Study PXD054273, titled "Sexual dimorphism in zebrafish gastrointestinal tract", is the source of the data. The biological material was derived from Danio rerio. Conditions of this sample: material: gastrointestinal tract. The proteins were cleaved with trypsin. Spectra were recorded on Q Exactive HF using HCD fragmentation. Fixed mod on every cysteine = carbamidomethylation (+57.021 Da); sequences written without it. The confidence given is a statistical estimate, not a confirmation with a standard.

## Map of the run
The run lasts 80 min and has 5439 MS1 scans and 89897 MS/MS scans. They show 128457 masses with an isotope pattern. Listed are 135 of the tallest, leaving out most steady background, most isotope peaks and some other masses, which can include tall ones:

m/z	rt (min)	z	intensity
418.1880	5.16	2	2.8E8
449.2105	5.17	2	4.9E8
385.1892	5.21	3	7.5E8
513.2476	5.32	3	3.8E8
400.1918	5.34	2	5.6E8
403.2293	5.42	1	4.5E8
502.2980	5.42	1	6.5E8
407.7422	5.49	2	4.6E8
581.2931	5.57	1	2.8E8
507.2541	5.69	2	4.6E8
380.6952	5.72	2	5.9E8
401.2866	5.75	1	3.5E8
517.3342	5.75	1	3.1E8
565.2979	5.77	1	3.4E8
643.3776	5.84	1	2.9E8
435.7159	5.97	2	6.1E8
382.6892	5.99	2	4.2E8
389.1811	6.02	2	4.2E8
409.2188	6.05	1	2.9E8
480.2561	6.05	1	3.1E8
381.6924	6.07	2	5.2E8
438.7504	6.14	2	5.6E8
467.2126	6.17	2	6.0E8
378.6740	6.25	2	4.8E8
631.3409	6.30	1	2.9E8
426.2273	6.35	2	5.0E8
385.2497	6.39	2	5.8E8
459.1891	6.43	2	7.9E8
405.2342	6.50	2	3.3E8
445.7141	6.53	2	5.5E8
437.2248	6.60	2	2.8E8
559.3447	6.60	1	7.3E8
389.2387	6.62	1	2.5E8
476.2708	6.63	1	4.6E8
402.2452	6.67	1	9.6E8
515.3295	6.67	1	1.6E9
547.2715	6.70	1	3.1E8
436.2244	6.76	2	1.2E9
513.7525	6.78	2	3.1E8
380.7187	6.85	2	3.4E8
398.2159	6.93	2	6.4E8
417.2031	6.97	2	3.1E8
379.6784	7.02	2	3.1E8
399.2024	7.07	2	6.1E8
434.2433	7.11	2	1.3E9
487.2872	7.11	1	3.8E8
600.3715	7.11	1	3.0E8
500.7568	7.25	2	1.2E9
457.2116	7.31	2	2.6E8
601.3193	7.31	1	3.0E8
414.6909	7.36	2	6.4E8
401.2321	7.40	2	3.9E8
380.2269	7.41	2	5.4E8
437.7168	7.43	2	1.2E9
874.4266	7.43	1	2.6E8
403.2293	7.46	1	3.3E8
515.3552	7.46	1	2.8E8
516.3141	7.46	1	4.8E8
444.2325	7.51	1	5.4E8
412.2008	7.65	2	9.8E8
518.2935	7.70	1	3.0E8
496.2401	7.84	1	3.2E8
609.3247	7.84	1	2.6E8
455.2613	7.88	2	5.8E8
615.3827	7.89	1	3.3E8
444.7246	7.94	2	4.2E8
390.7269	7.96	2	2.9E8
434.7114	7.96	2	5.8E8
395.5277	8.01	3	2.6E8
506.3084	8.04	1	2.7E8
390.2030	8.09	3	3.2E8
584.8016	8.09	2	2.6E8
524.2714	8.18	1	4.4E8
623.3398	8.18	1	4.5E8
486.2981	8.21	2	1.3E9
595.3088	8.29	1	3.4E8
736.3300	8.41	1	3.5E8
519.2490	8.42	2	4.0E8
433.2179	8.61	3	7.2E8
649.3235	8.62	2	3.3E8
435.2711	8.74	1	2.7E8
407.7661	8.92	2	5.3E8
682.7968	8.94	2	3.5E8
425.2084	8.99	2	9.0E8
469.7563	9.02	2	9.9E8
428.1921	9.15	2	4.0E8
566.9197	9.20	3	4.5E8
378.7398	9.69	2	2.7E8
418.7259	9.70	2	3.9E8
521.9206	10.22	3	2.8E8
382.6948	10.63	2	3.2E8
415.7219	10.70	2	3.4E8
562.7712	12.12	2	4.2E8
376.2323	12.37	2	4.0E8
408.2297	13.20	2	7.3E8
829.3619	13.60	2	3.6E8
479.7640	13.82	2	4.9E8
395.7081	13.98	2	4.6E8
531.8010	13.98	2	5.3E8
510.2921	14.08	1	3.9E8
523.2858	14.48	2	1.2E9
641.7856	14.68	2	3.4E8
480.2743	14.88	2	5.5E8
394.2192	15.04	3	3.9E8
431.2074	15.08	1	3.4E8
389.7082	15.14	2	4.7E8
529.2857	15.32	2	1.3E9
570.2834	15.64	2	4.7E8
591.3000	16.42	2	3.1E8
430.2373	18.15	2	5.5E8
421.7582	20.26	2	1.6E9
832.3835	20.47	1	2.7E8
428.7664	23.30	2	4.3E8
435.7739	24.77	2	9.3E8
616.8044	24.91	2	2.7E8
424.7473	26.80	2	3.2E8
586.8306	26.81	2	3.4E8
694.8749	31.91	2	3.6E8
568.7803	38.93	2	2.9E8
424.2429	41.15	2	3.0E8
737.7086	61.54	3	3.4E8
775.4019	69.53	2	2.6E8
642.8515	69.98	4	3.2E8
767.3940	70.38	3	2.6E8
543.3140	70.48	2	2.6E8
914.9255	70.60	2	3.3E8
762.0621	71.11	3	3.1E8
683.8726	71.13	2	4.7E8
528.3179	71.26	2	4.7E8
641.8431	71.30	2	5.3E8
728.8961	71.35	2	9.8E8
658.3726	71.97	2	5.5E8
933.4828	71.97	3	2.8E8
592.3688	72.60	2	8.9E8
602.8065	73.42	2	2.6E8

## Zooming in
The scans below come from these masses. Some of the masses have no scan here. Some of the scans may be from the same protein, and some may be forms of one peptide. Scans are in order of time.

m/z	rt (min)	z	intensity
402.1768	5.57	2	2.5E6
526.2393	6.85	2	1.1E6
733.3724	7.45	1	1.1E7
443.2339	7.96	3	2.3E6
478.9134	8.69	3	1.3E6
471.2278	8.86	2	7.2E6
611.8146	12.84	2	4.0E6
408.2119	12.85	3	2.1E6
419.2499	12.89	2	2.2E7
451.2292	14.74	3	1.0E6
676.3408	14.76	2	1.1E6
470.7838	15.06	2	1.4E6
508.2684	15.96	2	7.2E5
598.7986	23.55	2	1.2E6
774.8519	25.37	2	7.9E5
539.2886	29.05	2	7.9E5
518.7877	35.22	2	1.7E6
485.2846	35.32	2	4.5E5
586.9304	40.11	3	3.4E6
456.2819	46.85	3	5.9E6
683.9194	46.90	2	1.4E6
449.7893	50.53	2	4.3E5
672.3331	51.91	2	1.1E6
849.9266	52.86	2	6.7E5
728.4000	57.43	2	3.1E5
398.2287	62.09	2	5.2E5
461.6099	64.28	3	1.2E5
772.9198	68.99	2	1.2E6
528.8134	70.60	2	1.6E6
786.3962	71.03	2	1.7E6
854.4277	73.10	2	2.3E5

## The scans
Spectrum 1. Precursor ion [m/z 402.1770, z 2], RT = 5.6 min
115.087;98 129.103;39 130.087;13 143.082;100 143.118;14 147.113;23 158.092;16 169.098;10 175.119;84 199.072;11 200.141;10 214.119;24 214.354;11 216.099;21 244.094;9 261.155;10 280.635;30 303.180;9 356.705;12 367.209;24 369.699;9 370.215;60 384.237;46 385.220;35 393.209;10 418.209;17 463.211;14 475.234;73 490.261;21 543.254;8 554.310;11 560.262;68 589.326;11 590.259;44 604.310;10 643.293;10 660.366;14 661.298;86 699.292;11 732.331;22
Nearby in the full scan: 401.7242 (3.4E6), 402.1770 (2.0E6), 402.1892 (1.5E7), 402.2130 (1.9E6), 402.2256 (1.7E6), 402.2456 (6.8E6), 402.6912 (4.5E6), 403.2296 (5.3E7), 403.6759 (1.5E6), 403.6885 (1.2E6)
Labelled peaks: y1 +R = 175.12, y3 +GA = 303.18, y4 +C = 463.21, y5 +P = 560.26, y5^2 = 280.64, b2 +NE = 244.09, y1-NH3 = 158.09, a2 = 216.10
Peptide call: NEPCGAR
Match confidence: 0.90

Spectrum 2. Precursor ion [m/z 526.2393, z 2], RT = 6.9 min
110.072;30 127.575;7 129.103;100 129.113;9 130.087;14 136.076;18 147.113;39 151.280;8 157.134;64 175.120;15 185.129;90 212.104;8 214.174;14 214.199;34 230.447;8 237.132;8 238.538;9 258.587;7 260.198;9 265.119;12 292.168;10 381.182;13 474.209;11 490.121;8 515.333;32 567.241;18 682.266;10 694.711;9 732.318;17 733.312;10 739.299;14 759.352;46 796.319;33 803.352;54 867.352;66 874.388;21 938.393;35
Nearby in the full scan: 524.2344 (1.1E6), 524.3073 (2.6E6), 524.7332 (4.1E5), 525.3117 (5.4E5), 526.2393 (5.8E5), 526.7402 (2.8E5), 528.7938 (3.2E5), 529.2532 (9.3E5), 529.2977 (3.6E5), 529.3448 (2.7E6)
Labelled peaks: y1 +K = 147.11, y3 +SM(+15.99) = 381.18, y5 +GE = 567.24, y6 +D = 682.27, y7 +G = 739.30, y8 +G = 796.32, y9 +A = 867.35, y10 +A = 938.39, b2 +IA = 185.13, y1-H2O = 129.10, y1-NH3 = 130.09, y8-CH4SO = 732.32, y9-CH4SO = 803.35, y10-CH4SO = 874.39, a2 = 157.13
Peptide call: IAAGGDGESM(+15.99)K
Match confidence: 0.99

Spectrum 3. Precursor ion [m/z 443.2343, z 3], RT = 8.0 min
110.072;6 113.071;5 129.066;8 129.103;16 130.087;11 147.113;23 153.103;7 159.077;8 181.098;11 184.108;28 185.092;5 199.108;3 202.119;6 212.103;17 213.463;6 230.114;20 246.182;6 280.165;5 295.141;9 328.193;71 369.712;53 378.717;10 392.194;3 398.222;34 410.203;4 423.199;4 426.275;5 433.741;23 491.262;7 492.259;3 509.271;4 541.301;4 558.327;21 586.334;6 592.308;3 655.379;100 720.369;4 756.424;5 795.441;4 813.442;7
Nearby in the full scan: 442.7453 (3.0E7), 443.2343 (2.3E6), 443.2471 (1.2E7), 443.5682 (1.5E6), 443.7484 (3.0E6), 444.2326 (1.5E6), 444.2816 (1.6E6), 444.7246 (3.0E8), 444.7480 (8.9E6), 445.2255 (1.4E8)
Labelled peaks: no ion series assigned
Peptide call: not identified

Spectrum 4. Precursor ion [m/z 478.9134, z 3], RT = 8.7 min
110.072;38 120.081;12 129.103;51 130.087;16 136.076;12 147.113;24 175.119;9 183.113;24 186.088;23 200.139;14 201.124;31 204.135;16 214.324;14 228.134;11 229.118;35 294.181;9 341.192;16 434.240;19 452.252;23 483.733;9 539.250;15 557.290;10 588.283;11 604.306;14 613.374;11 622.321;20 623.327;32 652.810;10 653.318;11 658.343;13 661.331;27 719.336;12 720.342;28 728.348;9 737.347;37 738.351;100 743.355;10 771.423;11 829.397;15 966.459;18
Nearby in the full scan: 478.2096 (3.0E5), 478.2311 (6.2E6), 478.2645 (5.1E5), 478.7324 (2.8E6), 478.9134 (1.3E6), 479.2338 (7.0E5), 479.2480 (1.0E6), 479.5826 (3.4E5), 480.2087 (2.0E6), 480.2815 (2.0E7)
Labelled peaks: y1 +K = 147.11, y2 +G = 204.14, y3 +H = 341.19, y6 +CQV = 728.35, y7 +T = 829.40, y8 +H = 966.46, y8^2 = 483.73, y10^2 +LQ = 604.31, y11^2 +N = 661.33, b2 +IN = 228.13, y1-H2O = 129.10, y1-NH3 = 130.09, y11-NH3^2 = 652.81, b4-NH3 = 452.25, a2 = 200.14, immonium H = 110.07, y11-NH3^2 M+1 = 653.32
Peptide call: INLQHTCQVHGK
Match confidence: 0.99

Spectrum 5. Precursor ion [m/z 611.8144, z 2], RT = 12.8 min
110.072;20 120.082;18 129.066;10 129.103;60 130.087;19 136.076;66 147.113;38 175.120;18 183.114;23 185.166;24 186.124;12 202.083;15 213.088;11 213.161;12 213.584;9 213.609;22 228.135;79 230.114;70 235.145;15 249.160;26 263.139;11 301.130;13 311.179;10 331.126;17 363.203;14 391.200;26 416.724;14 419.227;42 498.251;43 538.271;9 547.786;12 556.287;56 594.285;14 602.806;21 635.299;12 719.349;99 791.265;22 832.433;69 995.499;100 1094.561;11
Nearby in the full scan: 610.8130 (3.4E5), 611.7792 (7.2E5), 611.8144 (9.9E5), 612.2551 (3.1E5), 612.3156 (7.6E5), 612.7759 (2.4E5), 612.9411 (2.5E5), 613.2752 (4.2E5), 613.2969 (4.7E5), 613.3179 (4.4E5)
Labelled peaks: y1 +K = 147.11, y4 +GSQ = 419.23, y5 +H = 556.29, y6 +Y = 719.35, y7 +I = 832.43, y7^2 = 416.72, y8 +Y = 995.50, y8^2 = 498.25, y9 +V = 1094.56, y9^2 = 547.79, b2 +GA = 129.07, b3 +V = 228.14, b4 +Y = 391.20, y1-H2O = 129.10, y1-NH3 = 130.09, y5-H2O = 538.27, a4 = 363.20, precursor-H2O^2 = 602.81, internal VY-CO = 235.15, internal VY = 263.14, internal YH = 301.13, immonium H = 110.07, immonium Y = 136.08
Peptide call: GAVYIYHGSQK
Match confidence: 0.99

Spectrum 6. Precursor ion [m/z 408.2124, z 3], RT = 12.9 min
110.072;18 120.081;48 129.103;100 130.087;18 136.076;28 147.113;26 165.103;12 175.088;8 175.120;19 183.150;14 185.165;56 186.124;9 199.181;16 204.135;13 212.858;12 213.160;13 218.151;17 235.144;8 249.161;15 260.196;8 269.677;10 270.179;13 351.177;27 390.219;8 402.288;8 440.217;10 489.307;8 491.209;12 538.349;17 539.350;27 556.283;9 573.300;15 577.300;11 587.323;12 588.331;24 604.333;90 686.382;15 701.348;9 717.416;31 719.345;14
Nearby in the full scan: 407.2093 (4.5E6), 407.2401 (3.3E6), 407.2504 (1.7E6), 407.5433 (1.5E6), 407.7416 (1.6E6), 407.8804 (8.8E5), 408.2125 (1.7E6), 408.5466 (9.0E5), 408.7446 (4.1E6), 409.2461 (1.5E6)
Same neutral mass as scan 5, in a different charge state and at about the same time. Recurring here: that scan's y1, y5 and y6.
Labelled peaks: y1 +K = 147.11, y5 = 556.28, y6 +Y = 719.35, y1-H2O = 129.10, y1-NH3 = 130.09, y6-H2O = 701.35, y6-H2O^2 = 351.18, immonium H = 110.07, immonium Y = 136.08
Peptide call: GAVYIYHGSQK
Match confidence: 0.90

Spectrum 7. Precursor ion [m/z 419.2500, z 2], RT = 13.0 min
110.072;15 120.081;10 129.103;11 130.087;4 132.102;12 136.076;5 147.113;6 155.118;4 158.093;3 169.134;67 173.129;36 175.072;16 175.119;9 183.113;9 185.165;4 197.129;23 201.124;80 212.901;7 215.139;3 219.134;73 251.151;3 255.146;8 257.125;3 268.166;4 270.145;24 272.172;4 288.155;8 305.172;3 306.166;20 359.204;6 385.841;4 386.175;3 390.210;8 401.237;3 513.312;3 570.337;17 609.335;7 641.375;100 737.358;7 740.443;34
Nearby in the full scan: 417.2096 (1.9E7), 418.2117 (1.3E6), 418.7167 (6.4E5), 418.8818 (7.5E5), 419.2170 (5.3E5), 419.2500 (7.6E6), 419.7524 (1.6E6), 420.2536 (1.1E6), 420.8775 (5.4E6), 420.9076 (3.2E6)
Labelled peaks: y1 +R = 175.12, y2 +P = 272.17, y4 +QL = 513.31, y5 +G = 570.34, y6 +A = 641.38, y7 +V = 740.44, b2 +PV = 197.13, b3 +A = 268.17, y1-NH3 = 158.09, y2-NH3 = 255.15, a2 = 169.13, internal AGQ = 257.13
Peptide call: PVAGQLPR
Match confidence: 0.99

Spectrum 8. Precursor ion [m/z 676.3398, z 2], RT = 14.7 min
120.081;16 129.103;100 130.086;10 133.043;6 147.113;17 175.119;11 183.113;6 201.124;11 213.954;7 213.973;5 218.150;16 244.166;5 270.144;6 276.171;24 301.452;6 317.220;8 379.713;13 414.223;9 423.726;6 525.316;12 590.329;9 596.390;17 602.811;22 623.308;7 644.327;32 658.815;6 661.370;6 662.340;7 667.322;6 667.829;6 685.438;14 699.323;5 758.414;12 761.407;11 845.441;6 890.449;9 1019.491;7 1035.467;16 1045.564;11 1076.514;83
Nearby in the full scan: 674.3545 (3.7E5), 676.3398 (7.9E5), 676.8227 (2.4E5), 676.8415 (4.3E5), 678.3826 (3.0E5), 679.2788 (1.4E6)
Labelled peaks: y1 +K = 147.11, y2 +A = 218.15, y3 +V = 317.22, y6 +ETD = 662.34, y7 +V = 761.41, y8 +E = 890.45, y9 +E = 1019.49, y10 +G = 1076.51, y11^2 +K = 602.81, b2 +FK = 276.17, b9 = 1035.47, y1-H2O = 129.10, y1-NH3 = 130.09, y2-NH3 = 201.12, y6-H2O = 644.33, precursor-NH3^2 = 667.83, immonium F = 120.08
Peptide call: FKGEEVETDVAK
Match confidence: 0.99

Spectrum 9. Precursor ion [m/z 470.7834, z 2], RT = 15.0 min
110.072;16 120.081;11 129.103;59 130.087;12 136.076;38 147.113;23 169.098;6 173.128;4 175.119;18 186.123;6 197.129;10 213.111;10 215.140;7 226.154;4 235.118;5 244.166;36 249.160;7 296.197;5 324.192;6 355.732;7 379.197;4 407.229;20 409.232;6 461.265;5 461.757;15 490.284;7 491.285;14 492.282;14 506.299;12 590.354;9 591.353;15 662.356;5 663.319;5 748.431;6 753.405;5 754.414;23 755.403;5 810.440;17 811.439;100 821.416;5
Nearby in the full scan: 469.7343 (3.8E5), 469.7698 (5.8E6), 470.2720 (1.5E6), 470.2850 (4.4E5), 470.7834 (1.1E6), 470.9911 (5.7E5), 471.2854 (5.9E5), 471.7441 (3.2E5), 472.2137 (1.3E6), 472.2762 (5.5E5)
Labelled peaks: no ion series assigned
Peptide call: unassigned

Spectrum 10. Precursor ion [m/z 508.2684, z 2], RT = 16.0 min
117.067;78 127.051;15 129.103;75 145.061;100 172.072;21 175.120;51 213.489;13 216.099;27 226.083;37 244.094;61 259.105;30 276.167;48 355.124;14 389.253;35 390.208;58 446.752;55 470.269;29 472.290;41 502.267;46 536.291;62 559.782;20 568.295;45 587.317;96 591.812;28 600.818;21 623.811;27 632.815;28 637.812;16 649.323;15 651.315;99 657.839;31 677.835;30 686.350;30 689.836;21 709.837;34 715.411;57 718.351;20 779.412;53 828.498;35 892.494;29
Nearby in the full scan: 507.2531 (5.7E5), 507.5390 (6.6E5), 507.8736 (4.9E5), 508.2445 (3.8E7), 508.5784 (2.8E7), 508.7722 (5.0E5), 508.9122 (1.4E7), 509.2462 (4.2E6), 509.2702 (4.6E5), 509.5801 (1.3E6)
Labelled peaks: y1 +R = 175.12, y2 +T = 276.17, y4 +PV = 472.29, b2 +NG = 172.07
Peptide call: NGESRPVTR
Match confidence: 0.85

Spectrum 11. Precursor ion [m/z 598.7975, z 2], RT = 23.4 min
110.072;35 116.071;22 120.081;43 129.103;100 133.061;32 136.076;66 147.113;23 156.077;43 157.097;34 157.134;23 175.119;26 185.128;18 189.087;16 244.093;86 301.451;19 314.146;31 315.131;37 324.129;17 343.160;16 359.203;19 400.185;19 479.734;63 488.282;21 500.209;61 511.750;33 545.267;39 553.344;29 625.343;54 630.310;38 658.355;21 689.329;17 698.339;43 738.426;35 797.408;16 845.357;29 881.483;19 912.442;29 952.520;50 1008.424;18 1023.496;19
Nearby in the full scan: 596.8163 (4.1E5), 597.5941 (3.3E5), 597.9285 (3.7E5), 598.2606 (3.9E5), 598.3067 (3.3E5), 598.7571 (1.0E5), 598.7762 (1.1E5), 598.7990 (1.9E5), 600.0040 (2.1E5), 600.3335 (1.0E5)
Labelled peaks: y1 +H = 156.08, y3 +GT = 314.15, y5 +GE = 500.21, y7 +VV = 698.34, y8 +V = 797.41, y9 +D = 912.44, b2 +GV = 157.10, b4 +QD = 400.19, y10-H2O^2 = 511.75, a2 = 129.10, internal GEG = 244.09, internal VQD = 343.16, immonium H = 110.07
Peptide call: GVQDVVVGEGTH
Match confidence: 0.99

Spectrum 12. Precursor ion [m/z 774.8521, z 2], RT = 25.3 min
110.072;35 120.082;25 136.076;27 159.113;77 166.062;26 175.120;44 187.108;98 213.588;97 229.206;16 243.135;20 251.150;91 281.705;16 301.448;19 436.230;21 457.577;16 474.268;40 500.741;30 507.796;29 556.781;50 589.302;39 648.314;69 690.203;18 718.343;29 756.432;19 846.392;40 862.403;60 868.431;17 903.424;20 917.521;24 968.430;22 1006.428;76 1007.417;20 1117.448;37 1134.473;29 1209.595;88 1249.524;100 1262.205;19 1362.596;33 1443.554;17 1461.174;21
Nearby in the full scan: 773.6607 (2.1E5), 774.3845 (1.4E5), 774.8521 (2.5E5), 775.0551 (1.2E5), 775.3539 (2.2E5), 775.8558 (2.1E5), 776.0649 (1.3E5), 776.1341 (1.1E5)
Labelled peaks: y1 +R = 175.12, y4 +GIE = 474.27, y5 +D = 589.30, y6 +E = 718.34, y7 +Q = 846.39, y8 +C = 1006.43, y9 +Q = 1134.47, y10 +D = 1249.52, y11 +I = 1362.60, b2 +SV = 187.11, y9-NH3 = 1117.45, a2 = 159.11, internal IE = 243.14
Peptide call: SVIDQCQEDGIER
Match confidence: 0.99

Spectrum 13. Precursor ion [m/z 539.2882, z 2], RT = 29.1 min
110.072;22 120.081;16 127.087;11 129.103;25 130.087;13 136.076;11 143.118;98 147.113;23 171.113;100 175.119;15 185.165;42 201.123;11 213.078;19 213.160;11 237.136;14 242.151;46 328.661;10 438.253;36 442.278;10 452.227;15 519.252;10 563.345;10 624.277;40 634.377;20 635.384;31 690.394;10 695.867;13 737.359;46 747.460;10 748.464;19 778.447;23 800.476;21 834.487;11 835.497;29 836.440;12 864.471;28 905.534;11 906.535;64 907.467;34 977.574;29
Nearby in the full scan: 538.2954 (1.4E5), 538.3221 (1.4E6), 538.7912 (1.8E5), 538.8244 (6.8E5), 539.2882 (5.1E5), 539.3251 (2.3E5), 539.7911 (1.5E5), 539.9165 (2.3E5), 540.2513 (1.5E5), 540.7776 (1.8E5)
Labelled peaks: y1 +R = 175.12, y3 +YN = 452.23, y5 +GD = 624.28, y6 +L = 737.36, y8 +AV = 907.47, b2 +AV = 171.11, b3 +A = 242.15, a2 = 143.12, internal VL-CO = 185.17, internal VL = 213.16, immonium Y = 136.08
Peptide call: AVAVLGDYNR
Match confidence: 0.99

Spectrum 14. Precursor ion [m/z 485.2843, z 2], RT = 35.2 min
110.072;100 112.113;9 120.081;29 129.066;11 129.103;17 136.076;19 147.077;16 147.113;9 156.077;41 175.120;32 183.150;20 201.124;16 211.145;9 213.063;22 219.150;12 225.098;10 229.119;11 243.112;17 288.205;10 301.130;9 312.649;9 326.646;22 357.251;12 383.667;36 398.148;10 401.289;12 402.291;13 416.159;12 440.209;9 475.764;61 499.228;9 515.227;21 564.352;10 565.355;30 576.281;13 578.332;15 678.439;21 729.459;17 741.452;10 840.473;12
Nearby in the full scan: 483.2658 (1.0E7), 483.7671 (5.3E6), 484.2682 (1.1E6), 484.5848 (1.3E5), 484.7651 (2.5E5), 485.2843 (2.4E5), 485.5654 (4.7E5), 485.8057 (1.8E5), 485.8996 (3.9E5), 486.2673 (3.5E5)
Labelled peaks: y1 +K = 147.11, y3 +PL = 357.25, y7 = 741.45, b2 +LD = 229.12, y1-H2O = 129.10, a2 = 201.12
Peptide call: LDAELAPLK
Match confidence: 0.35

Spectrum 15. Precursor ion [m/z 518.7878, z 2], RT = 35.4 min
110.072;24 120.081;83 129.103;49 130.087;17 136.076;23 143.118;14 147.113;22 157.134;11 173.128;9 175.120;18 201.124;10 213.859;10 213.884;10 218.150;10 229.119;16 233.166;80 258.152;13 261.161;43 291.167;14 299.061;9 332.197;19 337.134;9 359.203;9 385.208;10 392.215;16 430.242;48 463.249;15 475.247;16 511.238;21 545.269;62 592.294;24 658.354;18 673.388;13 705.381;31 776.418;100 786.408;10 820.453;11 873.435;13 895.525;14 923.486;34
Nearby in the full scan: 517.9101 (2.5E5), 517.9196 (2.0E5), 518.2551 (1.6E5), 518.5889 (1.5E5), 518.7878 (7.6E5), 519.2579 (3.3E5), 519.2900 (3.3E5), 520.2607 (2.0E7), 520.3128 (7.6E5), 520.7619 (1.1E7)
Labelled peaks: y1 +K = 147.11, y3 +SG = 291.17, y4 +T = 392.22, y5 +A = 463.25, y6 +E = 592.29, y7 +L = 705.38, y8 +A = 776.42, y9 +F = 923.49, b2 +IF = 261.16, b3 +A = 332.20, y1-H2O = 129.10, y1-NH3 = 130.09, a2 = 233.17, internal ALEA = 385.21, immonium F = 120.08
Peptide call: IFALEATSGK
Match confidence: 0.99

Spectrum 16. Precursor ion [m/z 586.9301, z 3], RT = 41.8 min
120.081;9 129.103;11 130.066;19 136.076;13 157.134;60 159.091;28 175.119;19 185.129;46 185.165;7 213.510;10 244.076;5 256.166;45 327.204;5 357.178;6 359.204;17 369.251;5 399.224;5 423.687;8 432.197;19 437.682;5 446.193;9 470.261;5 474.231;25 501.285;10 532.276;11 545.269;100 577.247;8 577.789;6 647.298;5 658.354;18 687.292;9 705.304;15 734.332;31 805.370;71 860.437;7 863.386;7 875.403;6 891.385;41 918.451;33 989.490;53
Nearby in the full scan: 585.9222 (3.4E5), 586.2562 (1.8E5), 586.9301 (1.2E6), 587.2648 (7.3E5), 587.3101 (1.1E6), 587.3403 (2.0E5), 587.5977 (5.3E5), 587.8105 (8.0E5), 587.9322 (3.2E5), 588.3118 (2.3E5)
Labelled peaks: no ion series assigned
Peptide call: no reliable match
Some peaks fit a peptide that may have been co-isolated: AIAIASDLEDR, charge 2, m/z 587.31; its peaks: y1 = 175.12, b2 = 185.13, b3 = 256.17, b4 = 369.25, y4 = 532.28, y5 = 647.30, y6 = 734.33, y7 = 805.37, y8 = 918.45, y9 = 989.49

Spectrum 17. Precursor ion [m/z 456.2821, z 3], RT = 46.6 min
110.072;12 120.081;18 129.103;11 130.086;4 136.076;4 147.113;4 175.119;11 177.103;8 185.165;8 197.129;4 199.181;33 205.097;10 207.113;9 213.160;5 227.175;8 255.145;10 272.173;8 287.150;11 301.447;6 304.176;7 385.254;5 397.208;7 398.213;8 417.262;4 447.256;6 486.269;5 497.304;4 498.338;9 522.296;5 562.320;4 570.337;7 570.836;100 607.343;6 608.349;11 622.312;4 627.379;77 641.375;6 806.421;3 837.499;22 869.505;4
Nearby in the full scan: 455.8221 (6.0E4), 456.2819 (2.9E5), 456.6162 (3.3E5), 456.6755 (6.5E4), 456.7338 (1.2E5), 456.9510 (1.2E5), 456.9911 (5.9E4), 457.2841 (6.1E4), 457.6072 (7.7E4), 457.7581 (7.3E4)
Compared with scan 7, the neutral mass is about 529.34 Da heavier. Recurring here: that scan's y1, y2, y5 and y6.
Labelled peaks: y1 +R = 175.12, y2 +P = 272.17, y3 +L = 385.25, y5 +GQ = 570.34, y6 +A = 641.38, y8 +PV = 837.50, y9^2 +R = 497.30, y10^2 +F = 570.84, y11^2 +L = 627.38, b2 +IL = 227.18, y2-NH3 = 255.15, y10-NH3^2 = 562.32, a2 = 199.18, internal PV = 197.13, internal FR = 304.18, internal LFR = 417.26, immonium F = 120.08
Peptide call: ILFRPVAGQLPR
Match confidence: 0.99

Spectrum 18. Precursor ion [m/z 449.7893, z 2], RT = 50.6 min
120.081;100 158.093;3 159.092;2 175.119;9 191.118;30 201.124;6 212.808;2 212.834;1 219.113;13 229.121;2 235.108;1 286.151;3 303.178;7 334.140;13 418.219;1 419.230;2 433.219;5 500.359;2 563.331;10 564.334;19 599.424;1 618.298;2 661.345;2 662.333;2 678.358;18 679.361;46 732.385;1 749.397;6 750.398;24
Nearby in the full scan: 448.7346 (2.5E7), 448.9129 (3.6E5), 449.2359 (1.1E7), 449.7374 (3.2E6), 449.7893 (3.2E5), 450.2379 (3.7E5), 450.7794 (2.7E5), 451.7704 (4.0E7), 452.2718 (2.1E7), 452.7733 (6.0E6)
Labelled peaks: y1 +R = 175.12, y4 +LLV = 500.36, y5 +V = 599.42, y1-NH3 = 158.09
Peptide call: EGIVLLVR
Match confidence: 0.90

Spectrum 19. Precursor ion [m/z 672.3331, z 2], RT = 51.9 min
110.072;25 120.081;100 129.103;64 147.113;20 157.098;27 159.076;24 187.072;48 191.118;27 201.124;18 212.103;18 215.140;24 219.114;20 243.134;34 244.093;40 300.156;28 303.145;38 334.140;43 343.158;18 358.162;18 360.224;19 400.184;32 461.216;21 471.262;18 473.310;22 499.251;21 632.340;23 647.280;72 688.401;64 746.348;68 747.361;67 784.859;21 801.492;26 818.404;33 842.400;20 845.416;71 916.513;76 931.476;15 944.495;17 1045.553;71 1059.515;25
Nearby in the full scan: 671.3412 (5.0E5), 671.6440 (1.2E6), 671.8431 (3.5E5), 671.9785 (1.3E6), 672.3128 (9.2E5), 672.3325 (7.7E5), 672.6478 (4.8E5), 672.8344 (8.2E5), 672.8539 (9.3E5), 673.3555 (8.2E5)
Relative to scan 11, this peptide measures about 147.07 Da heavier. Recurring here: that scan's b2 and b4. Shifted by that mass: scan 11's y1 to 303.15 (y2 here), y3 to 461.22 (y4 here), y5 to 647.28 (y6 here), y7 to 845.42 (y8 here), y8 to 944.50 (y9 here).
Labelled peaks: y2 +HF = 303.15, y4 +GT = 461.22, y6 +GE = 647.28, y7 +V = 746.35, y8 +V = 845.42, y9 +V = 944.50, y10 +D = 1059.52, b2 +GV = 157.10, b4 +QD = 400.18, b5 +V = 499.25, a2 = 129.10, internal GT = 159.08, internal GE = 187.07, internal QD = 244.09, immonium H = 110.07, immonium F = 120.08
Peptide call: GVQDVVVGEGTHF
Match confidence: 0.99

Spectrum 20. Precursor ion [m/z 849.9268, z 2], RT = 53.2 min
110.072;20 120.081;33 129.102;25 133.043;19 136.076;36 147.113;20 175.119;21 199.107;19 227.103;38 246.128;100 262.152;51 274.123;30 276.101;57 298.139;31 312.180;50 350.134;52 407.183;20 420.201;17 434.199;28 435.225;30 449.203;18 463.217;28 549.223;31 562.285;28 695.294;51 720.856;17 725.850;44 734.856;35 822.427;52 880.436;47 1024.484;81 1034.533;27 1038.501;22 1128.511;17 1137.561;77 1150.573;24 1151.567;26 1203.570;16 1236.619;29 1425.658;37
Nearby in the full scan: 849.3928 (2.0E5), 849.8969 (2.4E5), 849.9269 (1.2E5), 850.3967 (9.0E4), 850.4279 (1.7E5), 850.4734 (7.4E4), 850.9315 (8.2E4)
Labelled peaks: y1 +R = 175.12, y2 +H = 312.18, y7 = 880.44, y9 +GS = 1024.48, y10 +I = 1137.56, y11 +V = 1236.62, b3 +FSD = 350.13, b4 +I = 463.22, b5 +V = 562.29, a4 = 435.23, immonium H = 110.07, immonium F = 120.08
Peptide call: FSDIVIGSPLENDHR
Match confidence: 0.99

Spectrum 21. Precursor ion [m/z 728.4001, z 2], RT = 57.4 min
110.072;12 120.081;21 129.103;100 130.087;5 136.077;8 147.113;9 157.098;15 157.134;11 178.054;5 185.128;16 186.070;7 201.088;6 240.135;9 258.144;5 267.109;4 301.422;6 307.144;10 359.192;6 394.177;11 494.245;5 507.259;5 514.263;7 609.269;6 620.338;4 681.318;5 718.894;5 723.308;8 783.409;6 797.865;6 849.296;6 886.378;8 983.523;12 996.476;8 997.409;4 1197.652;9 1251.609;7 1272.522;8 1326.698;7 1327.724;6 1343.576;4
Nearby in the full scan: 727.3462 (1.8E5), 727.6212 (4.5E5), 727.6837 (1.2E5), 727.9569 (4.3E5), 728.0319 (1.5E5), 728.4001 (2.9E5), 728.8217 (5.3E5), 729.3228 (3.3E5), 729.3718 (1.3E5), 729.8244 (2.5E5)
Labelled peaks: y1 +K = 147.11, y2 +C = 307.14, y3 +S = 394.18, y4 +L = 507.26, y5 +L = 620.34, y6 +Y = 783.41, y8 +SI = 983.52, y10 +TL = 1197.65, y11 +E = 1326.70, b2 +KE = 258.14, b3 +T = 359.19, y1-H2O = 129.10, y1-NH3 = 130.09, b2-H2O = 240.14, precursor-H2O^2 = 718.89, immonium Y = 136.08
Peptide call: KETLSIYLLSCK picked at isotope +1
Match confidence: 0.99

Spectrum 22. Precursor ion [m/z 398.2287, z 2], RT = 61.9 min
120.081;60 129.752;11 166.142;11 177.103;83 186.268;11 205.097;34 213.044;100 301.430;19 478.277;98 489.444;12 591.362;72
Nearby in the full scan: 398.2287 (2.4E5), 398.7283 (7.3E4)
Labelled peaks: y4 = 478.28, y5 +L = 591.36, b2 +GF = 205.10, a2 = 177.10, immonium F = 120.08
Peptide call: GFLGVFR
Match confidence: 0.90

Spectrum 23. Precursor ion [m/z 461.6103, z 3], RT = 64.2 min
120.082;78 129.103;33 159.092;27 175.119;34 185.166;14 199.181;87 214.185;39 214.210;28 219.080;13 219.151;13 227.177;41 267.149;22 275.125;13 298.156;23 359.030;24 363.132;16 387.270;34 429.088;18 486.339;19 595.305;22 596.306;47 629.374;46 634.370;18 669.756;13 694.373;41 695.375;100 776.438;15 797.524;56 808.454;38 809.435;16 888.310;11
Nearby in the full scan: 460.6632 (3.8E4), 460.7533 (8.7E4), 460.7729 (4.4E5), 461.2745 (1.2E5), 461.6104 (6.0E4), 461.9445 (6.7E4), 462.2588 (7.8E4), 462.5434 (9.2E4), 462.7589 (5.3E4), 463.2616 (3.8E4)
Labelled peaks: no ion series assigned
Peptide call: unidentified

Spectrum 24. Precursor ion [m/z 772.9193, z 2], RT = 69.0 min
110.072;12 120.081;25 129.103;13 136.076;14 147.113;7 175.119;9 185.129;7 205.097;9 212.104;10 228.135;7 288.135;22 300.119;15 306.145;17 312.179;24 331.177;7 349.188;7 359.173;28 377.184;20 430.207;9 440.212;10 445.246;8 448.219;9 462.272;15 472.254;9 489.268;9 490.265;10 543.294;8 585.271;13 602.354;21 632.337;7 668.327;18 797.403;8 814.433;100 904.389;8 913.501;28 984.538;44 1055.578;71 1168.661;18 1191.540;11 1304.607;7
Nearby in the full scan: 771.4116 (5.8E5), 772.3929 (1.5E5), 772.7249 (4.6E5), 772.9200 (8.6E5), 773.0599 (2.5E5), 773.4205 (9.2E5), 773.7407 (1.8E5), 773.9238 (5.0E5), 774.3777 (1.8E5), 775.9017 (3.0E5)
Labelled peaks: y1 +K = 147.11, y4 +NLD = 489.27, y5 +L = 602.35, y7 +PD = 814.43, y8 +V = 913.50, y9 +A = 984.54, y10 +A = 1055.58, y11 +I = 1168.66, b2 +FG = 205.10, b3 +T = 306.15, b4 +A = 377.18, b5 +I = 490.27, b7 +AA = 632.34, y1-H2O = 129.10, y7-NH3 = 797.40, b3-H2O = 288.14, b4-H2O = 359.17, b5-H2O = 472.25, b6-H2O = 543.29, a4 = 349.19, a5 = 462.27, internal AI = 185.13, internal LN = 228.14, internal PDLN = 440.21, internal PDLNLD = 668.33, immonium F = 120.08
Peptide call: FGTAIAAVPDLNLDK
Match confidence: 0.99

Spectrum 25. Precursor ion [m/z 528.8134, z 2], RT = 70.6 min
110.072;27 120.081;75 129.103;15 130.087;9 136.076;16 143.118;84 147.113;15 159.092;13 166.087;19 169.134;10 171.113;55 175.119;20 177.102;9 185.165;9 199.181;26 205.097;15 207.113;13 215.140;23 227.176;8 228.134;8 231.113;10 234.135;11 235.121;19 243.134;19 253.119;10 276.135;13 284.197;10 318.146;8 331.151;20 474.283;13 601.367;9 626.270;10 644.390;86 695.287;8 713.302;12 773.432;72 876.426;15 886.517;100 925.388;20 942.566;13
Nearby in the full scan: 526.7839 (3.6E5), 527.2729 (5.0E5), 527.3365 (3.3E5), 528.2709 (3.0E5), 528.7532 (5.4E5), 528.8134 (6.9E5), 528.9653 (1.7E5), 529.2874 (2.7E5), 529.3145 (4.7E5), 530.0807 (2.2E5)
Labelled peaks: y1 +R = 175.12, y3 +WL = 474.28, y5 +GL = 644.39, y6 +E = 773.43, y7 +L = 886.52, b2 +AV = 171.11, b3 +L = 284.20, a2 = 143.12, internal LE-CO = 215.14, internal LE = 243.13, immonium W = 159.09
Peptide call: AVLEGLWLR
Match confidence: 0.99

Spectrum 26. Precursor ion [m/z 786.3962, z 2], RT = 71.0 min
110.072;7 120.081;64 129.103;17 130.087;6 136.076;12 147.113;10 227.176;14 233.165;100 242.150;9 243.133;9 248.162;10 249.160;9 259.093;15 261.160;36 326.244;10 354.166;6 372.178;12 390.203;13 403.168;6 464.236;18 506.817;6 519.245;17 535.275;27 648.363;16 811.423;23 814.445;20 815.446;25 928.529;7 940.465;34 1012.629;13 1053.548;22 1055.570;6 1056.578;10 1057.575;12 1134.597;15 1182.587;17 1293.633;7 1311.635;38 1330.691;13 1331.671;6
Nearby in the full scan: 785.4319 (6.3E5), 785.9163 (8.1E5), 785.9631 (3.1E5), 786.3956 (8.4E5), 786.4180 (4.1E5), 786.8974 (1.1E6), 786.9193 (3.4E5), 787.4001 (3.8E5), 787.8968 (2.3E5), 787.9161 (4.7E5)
Labelled peaks: y1 +K = 147.11, y2 +T = 248.16, y4 +SE = 464.24, y5 +A = 535.28, y6 +I = 648.36, y7 +Y = 811.42, y8 +E = 940.47, y9 +I = 1053.55, y10 +E = 1182.59, y11 +E = 1311.64, b2 +FI = 261.16, b3 +E = 390.20, b4 +E = 519.25, y1-H2O = 129.10, y1-NH3 = 130.09, y11-H2O = 1293.63, a2 = 233.17, internal IE = 243.13, internal EE = 259.09, internal IEE-H2O = 354.17, internal IEE = 372.18, immonium F = 120.08, immonium Y = 136.08
Peptide call: FIEEIEYIASETK
Match confidence: 0.99

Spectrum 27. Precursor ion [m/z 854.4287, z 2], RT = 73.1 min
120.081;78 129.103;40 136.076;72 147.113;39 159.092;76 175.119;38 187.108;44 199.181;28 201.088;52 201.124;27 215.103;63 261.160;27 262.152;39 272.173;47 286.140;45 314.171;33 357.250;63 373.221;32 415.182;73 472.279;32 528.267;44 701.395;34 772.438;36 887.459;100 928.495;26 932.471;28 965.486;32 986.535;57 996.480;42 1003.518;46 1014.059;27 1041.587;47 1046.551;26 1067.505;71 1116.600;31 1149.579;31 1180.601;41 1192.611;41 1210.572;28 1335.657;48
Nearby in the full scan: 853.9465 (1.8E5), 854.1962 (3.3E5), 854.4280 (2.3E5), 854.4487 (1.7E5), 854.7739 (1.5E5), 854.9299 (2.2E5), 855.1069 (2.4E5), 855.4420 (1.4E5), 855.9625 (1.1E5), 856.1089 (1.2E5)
Labelled peaks: y1 +K = 147.11, y3 +PI = 357.25, y4 +D = 472.28, y8 = 996.48, y9 +A = 1067.51, y10 +L = 1180.60, b2 +DV = 215.10, b3 +A = 286.14, b4 +E = 415.18, b5 +L = 528.27, y1-H2O = 129.10, y8-CH4SO = 932.47, y9-CH4SO = 1003.52, y10-CH4SO = 1116.60, a2 = 187.11, internal AEL = 314.17, immonium F = 120.08
Peptide call: DVAELLAEM(+15.99)TFDPIK
Match confidence: 0.99
Likely co-fragmented peptide: KLVIGGEACLWGEYVDATNLTPR, charge 3, m/z 854.77; its peaks: y1 = 175.12, y2 = 272.17, y3 = 373.22, y6 = 701.40, y7 = 772.44, y8 = 887.46, b9 = 928.50, y9 = 986.54, y12 = 1335.66

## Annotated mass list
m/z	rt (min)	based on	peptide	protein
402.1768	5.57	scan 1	NEPCGAR	itga1
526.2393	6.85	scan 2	IAAGGDGESM(+15.99)K	itga1
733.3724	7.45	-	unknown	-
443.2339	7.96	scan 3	unknown	-
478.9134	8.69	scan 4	INLQHTCQVHGK	itga1
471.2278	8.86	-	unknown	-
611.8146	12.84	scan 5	GAVYIYHGSQK	itga1
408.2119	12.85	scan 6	GAVYIYHGSQK	itga1
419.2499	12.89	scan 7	PVAGQLPR	phb
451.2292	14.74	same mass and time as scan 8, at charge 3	FKGEEVETDVAK	slc38a7
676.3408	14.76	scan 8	FKGEEVETDVAK	slc38a7
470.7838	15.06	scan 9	unknown	-
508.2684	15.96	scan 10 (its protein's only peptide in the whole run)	NGESRPVTR	tafa5l (rests on one peptide)
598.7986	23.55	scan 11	GVQDVVVGEGTH	phb
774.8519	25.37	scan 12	SVIDQCQEDGIER	itga1
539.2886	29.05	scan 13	AVAVLGDYNR	itga1
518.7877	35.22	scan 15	IFALEATSGK	itga1
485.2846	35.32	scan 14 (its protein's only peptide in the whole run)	LDAELAPLK (only a guess)	tspan37, if the peptide is right (rests on one peptide)
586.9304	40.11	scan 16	unknown	-
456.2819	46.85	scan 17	ILFRPVAGQLPR	phb
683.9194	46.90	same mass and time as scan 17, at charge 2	ILFRPVAGQLPR	phb
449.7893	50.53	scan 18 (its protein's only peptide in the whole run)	EGIVLLVR	ncapd3 (rests on one peptide)
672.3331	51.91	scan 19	GVQDVVVGEGTHF	phb
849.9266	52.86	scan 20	FSDIVIGSPLENDHR	itga1
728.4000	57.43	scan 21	KETLSIYLLSCK picked at isotope +1	itga1
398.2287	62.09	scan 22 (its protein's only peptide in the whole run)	GFLGVFR	nif3l1 (rests on one peptide)
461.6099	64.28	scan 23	unknown	-
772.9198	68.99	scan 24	FGTAIAAVPDLNLDK	itga1
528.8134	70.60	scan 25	AVLEGLWLR	slc38a7
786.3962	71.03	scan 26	FIEEIEYIASETK	itga1
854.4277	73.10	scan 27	DVAELLAEM(+15.99)TFDPIK	itga1

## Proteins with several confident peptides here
- Scans 1, 2, 4, 5, 6, 12, 13, 15, 20, 21, 24, 26 and 27: 12 peptides of Integrin alpha-1 isoform X1 (itga1, A0A8M9QKV2). These scans cover residues 286-298, 300-309, 320-332, 356-365, 561-608, 618-628, 663-689 and 1048-1059 of its 1183 residues.
- Scans 7, 11, 17 and 19: 4 peptides of Prohibitin 1 isoform X1 (phb, A0AC58IDC6). These scans cover residues 43-55 and 93-104 of its 271 residues.
- Scans 8 and 25: 2 peptides of Sodium-coupled neutral amino acid transporter 7 (slc38a7, Q6DEL1). These scans cover residues 344-364 of its 465 residues.